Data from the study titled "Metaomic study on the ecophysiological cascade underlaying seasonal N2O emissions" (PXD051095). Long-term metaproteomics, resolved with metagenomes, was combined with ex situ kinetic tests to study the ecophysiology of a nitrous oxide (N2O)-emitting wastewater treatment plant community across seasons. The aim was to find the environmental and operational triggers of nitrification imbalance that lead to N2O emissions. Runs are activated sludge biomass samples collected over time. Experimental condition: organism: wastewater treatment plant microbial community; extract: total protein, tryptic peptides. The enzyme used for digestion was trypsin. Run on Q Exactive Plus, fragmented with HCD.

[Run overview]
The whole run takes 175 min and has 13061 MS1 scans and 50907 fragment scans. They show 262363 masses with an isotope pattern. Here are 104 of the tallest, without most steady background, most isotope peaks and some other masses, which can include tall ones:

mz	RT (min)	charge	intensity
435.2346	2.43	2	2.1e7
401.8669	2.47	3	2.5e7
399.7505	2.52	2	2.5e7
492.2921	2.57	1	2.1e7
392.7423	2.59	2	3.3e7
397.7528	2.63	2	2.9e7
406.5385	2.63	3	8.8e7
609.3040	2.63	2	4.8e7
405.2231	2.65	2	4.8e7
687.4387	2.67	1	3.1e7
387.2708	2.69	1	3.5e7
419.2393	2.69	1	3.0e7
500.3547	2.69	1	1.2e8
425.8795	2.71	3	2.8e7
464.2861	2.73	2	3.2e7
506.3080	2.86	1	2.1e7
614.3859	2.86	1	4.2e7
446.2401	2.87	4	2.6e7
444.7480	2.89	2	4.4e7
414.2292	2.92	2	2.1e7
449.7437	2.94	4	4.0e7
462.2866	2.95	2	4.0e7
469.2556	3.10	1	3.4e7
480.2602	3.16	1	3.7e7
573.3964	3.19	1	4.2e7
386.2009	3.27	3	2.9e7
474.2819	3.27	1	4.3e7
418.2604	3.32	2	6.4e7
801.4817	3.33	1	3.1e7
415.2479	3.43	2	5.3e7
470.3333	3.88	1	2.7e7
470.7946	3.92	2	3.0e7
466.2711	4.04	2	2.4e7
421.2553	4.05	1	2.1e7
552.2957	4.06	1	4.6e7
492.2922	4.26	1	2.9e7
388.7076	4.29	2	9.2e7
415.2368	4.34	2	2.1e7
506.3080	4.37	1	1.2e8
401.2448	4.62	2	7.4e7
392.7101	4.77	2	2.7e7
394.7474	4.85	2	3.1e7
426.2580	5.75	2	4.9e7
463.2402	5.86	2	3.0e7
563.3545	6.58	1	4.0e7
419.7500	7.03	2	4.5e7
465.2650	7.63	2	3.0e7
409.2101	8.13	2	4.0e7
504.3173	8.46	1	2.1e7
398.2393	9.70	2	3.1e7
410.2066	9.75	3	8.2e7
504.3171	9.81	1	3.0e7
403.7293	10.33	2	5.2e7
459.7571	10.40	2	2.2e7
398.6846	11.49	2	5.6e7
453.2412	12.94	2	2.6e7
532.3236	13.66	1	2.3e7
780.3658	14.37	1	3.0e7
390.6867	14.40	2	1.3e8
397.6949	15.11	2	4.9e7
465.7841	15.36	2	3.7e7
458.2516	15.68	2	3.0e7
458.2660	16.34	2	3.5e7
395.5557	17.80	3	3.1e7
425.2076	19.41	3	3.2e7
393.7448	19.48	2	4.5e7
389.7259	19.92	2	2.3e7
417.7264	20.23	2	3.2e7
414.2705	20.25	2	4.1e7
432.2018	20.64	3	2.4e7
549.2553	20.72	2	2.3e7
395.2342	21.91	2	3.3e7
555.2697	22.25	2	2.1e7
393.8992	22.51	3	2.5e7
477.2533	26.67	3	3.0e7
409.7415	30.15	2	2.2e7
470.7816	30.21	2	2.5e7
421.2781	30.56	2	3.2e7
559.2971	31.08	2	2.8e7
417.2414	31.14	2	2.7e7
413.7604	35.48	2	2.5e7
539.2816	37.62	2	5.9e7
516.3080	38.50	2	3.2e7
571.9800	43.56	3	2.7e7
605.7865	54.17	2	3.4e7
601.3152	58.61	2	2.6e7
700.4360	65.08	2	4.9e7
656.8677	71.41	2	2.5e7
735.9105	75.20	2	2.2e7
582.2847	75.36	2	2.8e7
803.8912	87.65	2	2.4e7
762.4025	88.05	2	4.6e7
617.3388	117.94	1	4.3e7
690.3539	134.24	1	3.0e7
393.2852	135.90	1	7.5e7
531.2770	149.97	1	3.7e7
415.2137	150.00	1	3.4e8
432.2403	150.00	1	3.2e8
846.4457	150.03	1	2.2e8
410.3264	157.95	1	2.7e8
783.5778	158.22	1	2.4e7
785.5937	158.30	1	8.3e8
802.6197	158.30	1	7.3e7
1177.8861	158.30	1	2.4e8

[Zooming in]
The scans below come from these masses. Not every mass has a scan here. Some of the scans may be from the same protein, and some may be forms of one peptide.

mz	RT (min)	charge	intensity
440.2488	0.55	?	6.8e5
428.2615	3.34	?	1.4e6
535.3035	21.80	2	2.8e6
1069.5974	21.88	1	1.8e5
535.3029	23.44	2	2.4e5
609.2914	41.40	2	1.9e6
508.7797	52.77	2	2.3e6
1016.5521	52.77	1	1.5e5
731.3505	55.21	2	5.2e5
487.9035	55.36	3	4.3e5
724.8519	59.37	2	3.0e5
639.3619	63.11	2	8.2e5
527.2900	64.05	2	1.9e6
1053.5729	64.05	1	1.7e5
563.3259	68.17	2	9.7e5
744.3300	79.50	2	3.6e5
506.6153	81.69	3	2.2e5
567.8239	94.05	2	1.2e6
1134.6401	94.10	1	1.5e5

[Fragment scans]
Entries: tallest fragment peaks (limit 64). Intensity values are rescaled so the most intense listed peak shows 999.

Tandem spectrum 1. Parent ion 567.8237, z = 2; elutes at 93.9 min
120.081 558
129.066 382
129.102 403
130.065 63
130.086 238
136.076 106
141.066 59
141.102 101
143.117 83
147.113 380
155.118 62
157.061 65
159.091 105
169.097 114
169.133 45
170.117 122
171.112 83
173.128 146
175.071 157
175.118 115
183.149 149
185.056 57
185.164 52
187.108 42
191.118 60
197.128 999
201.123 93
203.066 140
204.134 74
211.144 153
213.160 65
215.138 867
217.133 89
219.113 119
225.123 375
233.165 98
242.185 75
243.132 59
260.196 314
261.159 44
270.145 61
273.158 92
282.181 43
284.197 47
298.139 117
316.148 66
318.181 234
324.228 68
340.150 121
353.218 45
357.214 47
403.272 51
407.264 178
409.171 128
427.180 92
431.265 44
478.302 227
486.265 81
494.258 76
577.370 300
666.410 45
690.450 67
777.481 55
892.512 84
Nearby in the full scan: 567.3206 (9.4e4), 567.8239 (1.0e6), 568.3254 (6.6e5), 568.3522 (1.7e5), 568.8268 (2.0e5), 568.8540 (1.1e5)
Likeliest peptide: EIDSIVAFLK (0.99)
Interpreted peaks:
147.113 y(1) +K
260.196 y(2) +L
407.264 y(3) +F
478.302 y(4) +A
577.370 y(5) +V
690.450 y(6) +I
777.481 y(7) +S
892.512 y(8) +D
243.132 b(2) +EI
129.102 y(1)-H2O
130.086 y(1)-NH3
242.185 y(2)-H2O
225.123 b(2)-H2O
340.150 b(3)-H2O
427.180 b(4)-H2O
215.138 a(2)
143.117 internal-VA-CO
171.112 internal-VA
173.128 internal-SI-CO
175.071 internal-DS-CO
185.056 internal-DS-H2O
185.164 internal-IV-CO
191.118 internal-AF-CO
201.123 internal-SI
203.066 internal-DS
213.160 internal-IV
219.113 internal-AF
233.165 internal-FL-CO
261.159 internal-FL
284.197 internal-IVA
298.139 internal-IDS-H2O
316.148 internal-IDS
318.181 internal-VAF
431.265 internal-IVAF
120.081 imm. F

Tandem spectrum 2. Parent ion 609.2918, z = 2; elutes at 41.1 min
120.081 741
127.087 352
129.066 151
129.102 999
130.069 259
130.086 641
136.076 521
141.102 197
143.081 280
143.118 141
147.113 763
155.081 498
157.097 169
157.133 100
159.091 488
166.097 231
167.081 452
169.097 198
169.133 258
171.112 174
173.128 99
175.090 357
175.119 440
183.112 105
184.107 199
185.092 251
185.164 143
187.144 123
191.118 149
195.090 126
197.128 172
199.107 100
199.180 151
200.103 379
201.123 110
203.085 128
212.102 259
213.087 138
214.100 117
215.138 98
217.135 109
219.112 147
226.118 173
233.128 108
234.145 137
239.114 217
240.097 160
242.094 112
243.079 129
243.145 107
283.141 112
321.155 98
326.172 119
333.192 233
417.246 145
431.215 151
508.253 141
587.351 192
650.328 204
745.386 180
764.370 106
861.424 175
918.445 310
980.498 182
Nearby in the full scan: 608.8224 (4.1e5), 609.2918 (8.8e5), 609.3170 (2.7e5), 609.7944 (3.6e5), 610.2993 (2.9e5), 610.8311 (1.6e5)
Likeliest peptide: MAPGPNGPYWK (0.99)
Interpreted peaks:
147.113 y(1) +K
333.192 y(2) +W
650.328 y(5) +GPY
764.370 y(6) +N
861.424 y(7) +P
431.215 y(7)²⁺
918.445 y(8) +G
508.253 y(9)²⁺ +P
203.085 b(2) +MA
129.102 y(1)-H2O
130.086 y(1)-NH3
175.090 a(2)
226.118 internal-APG
136.076 imm. Y
159.091 imm. W

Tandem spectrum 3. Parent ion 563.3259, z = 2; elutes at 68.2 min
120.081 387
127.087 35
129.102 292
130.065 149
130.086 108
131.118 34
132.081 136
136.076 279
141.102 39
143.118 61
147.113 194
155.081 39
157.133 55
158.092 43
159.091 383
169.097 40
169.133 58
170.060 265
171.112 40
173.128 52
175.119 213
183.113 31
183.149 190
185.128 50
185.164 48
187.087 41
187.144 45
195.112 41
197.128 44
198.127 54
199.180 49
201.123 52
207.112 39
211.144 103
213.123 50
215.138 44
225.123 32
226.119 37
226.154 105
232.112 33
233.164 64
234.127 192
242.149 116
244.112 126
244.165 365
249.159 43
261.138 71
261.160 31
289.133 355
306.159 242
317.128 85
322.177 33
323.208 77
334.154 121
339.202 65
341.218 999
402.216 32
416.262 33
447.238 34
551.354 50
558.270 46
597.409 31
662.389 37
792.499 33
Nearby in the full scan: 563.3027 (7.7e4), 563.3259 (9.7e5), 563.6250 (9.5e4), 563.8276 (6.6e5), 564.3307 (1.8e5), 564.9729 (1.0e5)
Likeliest peptide: WFLQPIPPK (0.99)
Interpreted peaks:
147.113 y(1) +K
244.165 y(2) +P
341.218 y(3) +P
551.354 y(5) +PI
792.499 y(7) +LQ
334.154 b(2) +WF
447.238 b(3) +L
129.102 y(1)-H2O
130.086 y(1)-NH3
226.154 y(2)-H2O
323.208 y(3)-H2O
662.389 y(6)-NH3
558.270 b(4)-NH3
306.159 a(2)
183.149 internal-PI-CO
195.112 internal-PP
211.144 internal-PI
226.119 internal-QP
233.164 internal-FL-CO
242.149 internal-LQ
261.160 internal-FL
339.202 internal-LQP
120.081 imm. F
159.091 imm. W

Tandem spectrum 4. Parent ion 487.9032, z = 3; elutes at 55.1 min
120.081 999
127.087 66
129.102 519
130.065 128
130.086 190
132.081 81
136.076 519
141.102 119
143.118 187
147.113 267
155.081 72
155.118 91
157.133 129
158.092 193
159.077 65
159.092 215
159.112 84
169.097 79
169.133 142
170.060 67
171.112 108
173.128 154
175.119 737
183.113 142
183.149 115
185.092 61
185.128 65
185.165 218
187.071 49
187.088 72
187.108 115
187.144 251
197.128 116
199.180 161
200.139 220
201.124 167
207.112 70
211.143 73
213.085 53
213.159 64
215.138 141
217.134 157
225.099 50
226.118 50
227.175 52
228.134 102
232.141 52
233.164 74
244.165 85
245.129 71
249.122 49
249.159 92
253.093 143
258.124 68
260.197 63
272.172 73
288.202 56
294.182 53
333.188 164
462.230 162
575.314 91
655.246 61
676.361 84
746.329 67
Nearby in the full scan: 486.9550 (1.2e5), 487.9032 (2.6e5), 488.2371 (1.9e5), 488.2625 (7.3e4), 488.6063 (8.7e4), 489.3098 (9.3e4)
Likeliest peptide: DHGESFLTLETGR (0.99)
Interpreted peaks:
175.119 y(1) +R
232.141 y(2) +G
333.188 y(3) +T
462.230 y(4) +E
575.314 y(5) +L
676.361 y(6) +T
253.093 b(2) +DH
158.092 y(1)-NH3
655.246 b(6)-H2O
225.099 a(2)
120.081 imm. F

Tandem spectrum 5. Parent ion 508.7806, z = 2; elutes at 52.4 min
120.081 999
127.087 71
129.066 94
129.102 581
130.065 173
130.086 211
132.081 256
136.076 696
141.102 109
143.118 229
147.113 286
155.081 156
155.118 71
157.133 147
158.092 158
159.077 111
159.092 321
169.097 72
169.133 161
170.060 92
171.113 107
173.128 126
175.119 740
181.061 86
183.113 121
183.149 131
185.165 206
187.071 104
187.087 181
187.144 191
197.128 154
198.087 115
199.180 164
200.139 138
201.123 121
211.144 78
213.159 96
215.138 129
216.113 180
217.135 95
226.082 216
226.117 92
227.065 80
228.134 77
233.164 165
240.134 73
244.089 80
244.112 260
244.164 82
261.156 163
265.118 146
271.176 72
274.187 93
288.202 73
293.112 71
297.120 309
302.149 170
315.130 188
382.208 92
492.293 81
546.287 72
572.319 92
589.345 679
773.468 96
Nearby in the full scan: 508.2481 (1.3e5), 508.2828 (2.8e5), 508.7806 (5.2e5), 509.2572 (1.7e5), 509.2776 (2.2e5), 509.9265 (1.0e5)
Likeliest peptide: QDAIPGFIR (0.99)
Interpreted peaks:
175.119 y(1) +R
288.202 y(2) +I
492.293 y(4) +GF
589.345 y(5) +P
773.468 y(7) +AI
244.089 b(2) +QD
315.130 b(3) +A
158.092 y(1)-NH3
271.176 y(2)-NH3
572.319 y(5)-NH3
226.082 b(2)-H2O
227.065 b(2)-NH3
297.120 b(3)-H2O
302.149 internal-PGF
120.081 imm. F

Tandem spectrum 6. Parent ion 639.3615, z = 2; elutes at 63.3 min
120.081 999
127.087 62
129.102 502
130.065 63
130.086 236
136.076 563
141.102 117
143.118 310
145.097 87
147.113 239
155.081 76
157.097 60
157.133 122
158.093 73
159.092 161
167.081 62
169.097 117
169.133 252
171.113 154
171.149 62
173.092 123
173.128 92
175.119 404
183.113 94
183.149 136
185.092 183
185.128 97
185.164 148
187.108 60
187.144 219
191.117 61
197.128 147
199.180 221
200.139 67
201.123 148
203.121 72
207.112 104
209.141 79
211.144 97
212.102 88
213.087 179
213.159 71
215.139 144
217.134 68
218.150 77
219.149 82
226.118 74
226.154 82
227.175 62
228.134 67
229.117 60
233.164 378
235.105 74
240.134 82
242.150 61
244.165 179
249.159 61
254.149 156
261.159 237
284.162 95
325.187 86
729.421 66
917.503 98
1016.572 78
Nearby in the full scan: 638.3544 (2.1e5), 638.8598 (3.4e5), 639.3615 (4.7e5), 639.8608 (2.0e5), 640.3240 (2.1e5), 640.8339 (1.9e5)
Likeliest peptide: IFVSTVEQVVR as its M+1 isotope (0.45)
Interpreted peaks:
175.119 y(1) +R
729.421 y(6)
917.503 y(8) +ST
1016.572 y(9) +V
261.159 b(2) +IF
158.093 y(1)-NH3
233.164 a(2)
120.081 imm. F

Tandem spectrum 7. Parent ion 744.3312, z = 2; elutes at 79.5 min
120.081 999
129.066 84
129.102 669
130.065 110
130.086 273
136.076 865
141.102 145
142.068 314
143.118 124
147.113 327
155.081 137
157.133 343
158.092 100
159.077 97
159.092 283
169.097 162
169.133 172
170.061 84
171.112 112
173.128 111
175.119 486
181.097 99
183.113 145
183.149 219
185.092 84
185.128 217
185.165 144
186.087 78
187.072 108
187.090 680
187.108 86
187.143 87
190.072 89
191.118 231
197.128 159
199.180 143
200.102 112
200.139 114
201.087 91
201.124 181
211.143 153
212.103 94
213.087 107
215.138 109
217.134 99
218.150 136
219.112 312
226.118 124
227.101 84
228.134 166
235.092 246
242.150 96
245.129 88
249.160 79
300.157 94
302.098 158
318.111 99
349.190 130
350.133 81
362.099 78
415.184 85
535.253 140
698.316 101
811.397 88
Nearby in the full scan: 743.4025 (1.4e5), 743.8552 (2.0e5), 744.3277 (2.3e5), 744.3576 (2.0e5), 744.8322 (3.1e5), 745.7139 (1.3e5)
Likeliest peptide: MMDDALLYGEMAK (0.90)
Interpreted peaks:
147.113 y(1) +K
218.150 y(2) +A
349.190 y(3) +M
535.253 y(5) +GE
698.316 y(6) +Y
811.397 y(7) +L
129.102 y(1)-H2O
130.086 y(1)-NH3
200.139 y(2)-H2O
201.124 y(2)-NH3
235.092 a(2)
300.157 internal-DAL
302.098 internal-DDA
318.111 internal-GEM
350.133 internal-YGE
362.099 internal-MDD
415.184 internal-DDAL
136.076 imm. Y

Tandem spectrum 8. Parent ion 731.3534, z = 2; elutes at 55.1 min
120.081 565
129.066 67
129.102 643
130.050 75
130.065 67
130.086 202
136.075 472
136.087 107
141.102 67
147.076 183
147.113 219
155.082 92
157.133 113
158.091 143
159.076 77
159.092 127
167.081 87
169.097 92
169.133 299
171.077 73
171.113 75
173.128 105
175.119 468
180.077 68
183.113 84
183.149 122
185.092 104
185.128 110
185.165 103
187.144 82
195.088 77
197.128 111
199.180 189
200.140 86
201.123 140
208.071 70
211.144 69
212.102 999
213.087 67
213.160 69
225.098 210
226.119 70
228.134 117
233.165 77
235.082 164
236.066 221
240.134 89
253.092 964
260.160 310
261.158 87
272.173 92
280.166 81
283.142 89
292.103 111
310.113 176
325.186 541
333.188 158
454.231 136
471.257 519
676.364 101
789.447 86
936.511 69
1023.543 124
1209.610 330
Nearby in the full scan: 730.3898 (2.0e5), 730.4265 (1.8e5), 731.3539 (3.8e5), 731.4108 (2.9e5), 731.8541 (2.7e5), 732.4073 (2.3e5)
The same neutral mass as scan 4, at another charge and at about the same time. Recurring here: scan 4's b(2), y(1), y(3) and y(6).
Likeliest peptide: DHGESFLTLETGR (0.99)
Interpreted peaks:
175.119 y(1) +R
333.188 y(3) +TG
676.364 y(6) +TLE
789.447 y(7) +L
936.511 y(8) +F
1023.543 y(9) +S
1209.610 y(11) +GE
253.092 b(2) +DH
310.113 b(3) +G
158.091 y(1)-NH3
235.082 b(2)-H2O
292.103 b(3)-H2O
225.098 a(2)
120.081 imm. F

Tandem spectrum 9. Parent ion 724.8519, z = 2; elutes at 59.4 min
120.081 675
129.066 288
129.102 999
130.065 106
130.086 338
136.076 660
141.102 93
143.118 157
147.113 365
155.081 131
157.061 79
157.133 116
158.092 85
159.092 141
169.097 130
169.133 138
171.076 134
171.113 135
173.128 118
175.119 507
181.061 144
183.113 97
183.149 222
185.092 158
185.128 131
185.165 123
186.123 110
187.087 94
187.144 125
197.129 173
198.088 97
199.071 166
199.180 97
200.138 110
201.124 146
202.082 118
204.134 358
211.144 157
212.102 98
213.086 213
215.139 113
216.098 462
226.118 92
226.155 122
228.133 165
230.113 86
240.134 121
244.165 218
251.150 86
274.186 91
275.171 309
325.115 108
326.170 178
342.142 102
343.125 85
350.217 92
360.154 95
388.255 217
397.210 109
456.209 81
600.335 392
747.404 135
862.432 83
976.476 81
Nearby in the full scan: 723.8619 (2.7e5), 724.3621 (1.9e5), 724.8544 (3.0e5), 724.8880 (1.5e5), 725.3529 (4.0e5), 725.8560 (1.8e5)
Likeliest peptide: TNSGINDFPDLAGK (0.99)
Interpreted peaks:
147.113 y(1) +K
204.134 y(2) +G
275.171 y(3) +A
388.255 y(4) +L
600.335 y(6) +PD
747.404 y(7) +F
862.432 y(8) +D
976.476 y(9) +N
216.098 b(2) +TN
360.154 b(4) +SG
129.102 y(1)-H2O
130.086 y(1)-NH3
186.123 y(2)-H2O
198.088 b(2)-H2O
199.071 b(2)-NH3
342.142 b(4)-H2O
343.125 b(4)-NH3
456.209 b(5)-NH3
326.170 internal-PDL
397.210 internal-PDLA
120.081 imm. F

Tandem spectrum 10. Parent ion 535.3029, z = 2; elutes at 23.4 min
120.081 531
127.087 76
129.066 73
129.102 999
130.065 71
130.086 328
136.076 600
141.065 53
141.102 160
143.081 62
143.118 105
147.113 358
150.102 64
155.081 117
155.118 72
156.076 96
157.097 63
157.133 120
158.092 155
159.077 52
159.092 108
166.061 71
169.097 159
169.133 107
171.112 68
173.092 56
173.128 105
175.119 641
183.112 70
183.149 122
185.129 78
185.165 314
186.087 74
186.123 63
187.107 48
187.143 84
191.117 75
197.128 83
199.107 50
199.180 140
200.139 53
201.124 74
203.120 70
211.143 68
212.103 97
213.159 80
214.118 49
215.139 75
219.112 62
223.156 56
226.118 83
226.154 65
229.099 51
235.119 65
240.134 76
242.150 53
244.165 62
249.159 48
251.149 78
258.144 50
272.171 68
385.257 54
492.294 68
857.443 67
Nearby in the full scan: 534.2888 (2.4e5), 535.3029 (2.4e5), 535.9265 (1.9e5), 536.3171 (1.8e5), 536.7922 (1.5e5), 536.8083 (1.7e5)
Likeliest peptide: LVEGTNAPLR (0.85)
Interpreted peaks:
175.119 y(1) +R
385.257 y(3) +PL
857.443 y(8)
213.159 b(2) +LV
158.092 y(1)-NH3
185.165 a(2)

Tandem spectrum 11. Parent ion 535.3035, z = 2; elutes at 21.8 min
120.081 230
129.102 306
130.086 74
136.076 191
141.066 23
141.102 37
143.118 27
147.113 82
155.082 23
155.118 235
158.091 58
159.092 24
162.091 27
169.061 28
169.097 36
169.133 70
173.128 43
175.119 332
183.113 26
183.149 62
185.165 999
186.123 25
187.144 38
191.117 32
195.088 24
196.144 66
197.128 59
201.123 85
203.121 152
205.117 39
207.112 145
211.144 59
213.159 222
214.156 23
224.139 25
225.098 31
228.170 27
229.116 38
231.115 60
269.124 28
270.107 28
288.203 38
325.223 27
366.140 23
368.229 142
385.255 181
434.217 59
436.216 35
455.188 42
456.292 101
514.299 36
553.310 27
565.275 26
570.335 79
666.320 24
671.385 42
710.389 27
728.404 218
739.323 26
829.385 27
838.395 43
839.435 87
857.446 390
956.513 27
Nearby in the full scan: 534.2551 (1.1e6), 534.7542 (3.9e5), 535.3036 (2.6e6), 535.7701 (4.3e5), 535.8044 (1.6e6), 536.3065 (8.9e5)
The same precursor as scan 10, but 2 min earlier. The peaks in common include that scan's b(2), y(1), y(3) and y(8).
Likeliest peptide: LVEGTNAPLR (0.99)
Interpreted peaks:
175.119 y(1) +R
288.203 y(2) +L
385.255 y(3) +P
456.292 y(4) +A
570.335 y(5) +N
671.385 y(6) +T
728.404 y(7) +G
857.446 y(8) +E
956.513 y(9) +V
213.159 b(2) +LV
158.091 y(1)-NH3
368.229 y(3)-NH3
553.310 y(5)-NH3
710.389 y(7)-H2O
839.435 y(8)-H2O
185.165 a(2)
141.102 internal-AP-CO
169.097 internal-AP
183.149 internal-PL-CO
201.123 internal-VE-CO
211.144 internal-PL
229.116 internal-VE

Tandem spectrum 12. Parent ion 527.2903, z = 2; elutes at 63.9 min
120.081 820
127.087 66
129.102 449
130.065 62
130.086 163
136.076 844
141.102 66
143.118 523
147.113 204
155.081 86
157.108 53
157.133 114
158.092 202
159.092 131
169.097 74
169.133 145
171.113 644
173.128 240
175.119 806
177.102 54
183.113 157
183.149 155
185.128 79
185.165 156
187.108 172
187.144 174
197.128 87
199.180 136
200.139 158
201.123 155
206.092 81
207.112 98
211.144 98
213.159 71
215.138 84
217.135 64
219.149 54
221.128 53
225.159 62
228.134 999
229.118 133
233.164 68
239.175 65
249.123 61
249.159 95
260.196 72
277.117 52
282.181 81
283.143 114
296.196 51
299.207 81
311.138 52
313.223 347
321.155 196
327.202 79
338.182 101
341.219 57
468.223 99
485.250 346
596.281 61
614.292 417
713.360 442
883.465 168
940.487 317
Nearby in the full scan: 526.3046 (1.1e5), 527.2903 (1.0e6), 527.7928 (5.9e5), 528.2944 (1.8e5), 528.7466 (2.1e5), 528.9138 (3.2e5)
Likeliest peptide: LGGLVEFYR (0.99)
Interpreted peaks:
175.119 y(1) +R
338.182 y(2) +Y
485.250 y(3) +F
614.292 y(4) +E
713.360 y(5) +V
883.465 y(7) +GL
940.487 y(8) +G
171.113 b(2) +LG
228.134 b(3) +G
341.219 b(4) +L
157.108 y(1)-H2O
158.092 y(1)-NH3
321.155 y(2)-NH3
468.223 y(3)-NH3
596.281 y(4)-H2O
143.118 a(2)
200.139 a(3)
313.223 a(4)
185.165 internal-LV-CO
201.123 internal-VE-CO
213.159 internal-LV
229.118 internal-VE
249.123 internal-EF-CO
277.117 internal-EF
283.143 internal-FY-CO
311.138 internal-FY
327.202 internal-GGLV
120.081 imm. F
136.076 imm. Y

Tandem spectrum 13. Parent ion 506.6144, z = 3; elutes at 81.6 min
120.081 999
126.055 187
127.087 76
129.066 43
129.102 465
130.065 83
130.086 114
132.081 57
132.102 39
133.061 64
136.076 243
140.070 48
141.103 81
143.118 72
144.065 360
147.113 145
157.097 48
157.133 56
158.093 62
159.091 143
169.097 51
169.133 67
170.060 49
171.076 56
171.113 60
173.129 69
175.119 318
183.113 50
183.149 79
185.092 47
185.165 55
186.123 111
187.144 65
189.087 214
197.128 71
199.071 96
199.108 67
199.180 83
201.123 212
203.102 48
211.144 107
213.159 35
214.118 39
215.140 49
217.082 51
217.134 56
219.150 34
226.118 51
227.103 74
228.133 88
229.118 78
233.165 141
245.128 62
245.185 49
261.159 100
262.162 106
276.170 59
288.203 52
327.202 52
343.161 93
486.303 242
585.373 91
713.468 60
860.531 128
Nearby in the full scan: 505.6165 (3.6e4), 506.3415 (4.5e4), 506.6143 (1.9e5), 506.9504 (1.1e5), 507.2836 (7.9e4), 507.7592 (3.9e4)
Likeliest peptide: DTDLNVFKVPTLR (0.95)
Interpreted peaks:
175.119 y(1) +R
288.203 y(2) +L
486.303 y(4) +PT
585.373 y(5) +V
713.468 y(6) +K
860.531 y(7) +F
217.082 b(2) +DT
158.093 y(1)-NH3
186.123 y(3)-H2O²⁺
199.071 b(2)-H2O
189.087 a(2)
327.202 internal-LNV
343.161 internal-DLN
120.081 imm. F

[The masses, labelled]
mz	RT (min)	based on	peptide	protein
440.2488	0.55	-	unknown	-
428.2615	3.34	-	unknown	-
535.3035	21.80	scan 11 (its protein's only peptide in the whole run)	LVEGTNAPLR	Cytochrome c domain-containing protein (A0ABM8RBI2) (rests on one peptide)
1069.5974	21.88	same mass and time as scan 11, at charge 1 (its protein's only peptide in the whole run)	LVEGTNAPLR	Cytochrome c domain-containing protein (A0ABM8RBI2) (rests on one peptide)
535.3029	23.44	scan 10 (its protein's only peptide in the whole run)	LVEGTNAPLR	Cytochrome c domain-containing protein (A0ABM8RBI2) (rests on one peptide)
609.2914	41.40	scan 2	MAPGPNGPYWK	Carbohydrate ABC transporter substrate-binding protein (A0ABX1U059)
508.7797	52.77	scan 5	QDAIPGFIR	Cytochrome c oxidase subunit 2 (A0A1I4PIB4)
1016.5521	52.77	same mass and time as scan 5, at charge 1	QDAIPGFIR	Cytochrome c oxidase subunit 2 (A0A1I4PIB4)
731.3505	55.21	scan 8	DHGESFLTLETGR	Glutamate/aspartate periplasmic-binding protein (A0A080LTJ0)
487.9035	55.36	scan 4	DHGESFLTLETGR	Glutamate/aspartate periplasmic-binding protein (A0A080LTJ0)
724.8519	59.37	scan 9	TNSGINDFPDLAGK	Glutamate/aspartate periplasmic-binding protein (A0A080LTJ0)
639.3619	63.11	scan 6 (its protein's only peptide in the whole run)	IFVSTVEQVVR as its M+1 isotope (only a guess)	Nitrogen regulatory protein P-II (A0A5S4EQC0), if the peptide is right (rests on one peptide)
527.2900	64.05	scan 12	LGGLVEFYR	Carbohydrate ABC transporter substrate-binding protein (A0ABX1U059)
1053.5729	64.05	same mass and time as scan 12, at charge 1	LGGLVEFYR	Carbohydrate ABC transporter substrate-binding protein (A0ABX1U059)
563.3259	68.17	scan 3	WFLQPIPPK	Glutamate/aspartate periplasmic-binding protein (A0A080LTJ0)
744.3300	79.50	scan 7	MMDDALLYGEMAK	Glutamate/aspartate periplasmic-binding protein (A0A080LTJ0)
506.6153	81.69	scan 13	DTDLNVFKVPTLR	Cytochrome c peroxidase (A0A285BW77)
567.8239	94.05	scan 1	EIDSIVAFLK	Cytochrome c peroxidase (A0A285BW77)
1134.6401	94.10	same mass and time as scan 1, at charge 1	EIDSIVAFLK	Cytochrome c peroxidase (A0A285BW77)

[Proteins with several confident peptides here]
- Scans 1 and 13: 2 peptides of Cytochrome c peroxidase (SAMN06296273_0918, A0A285BW77, Nitrosomonas ureae). These scans cover residues 245-257 and 294-303 of its 330 residues.
- Scans 2 and 12: 2 peptides of Carbohydrate ABC transporter substrate-binding protein (E4Q23_15690, A0ABX1U059, Candidatus Accumulibacter). These scans cover residues 377-387 and 455-463 of its 576 residues.
- Scans 3, 4, 7, 8 and 9: 4 peptides of Glutamate/aspartate periplasmic-binding protein (gltI_2, A0A080LTJ0, Candidatus Accumulibacter). These scans cover residues 140-153, 185-197, 202-214 and 268-276 of its 301 residues.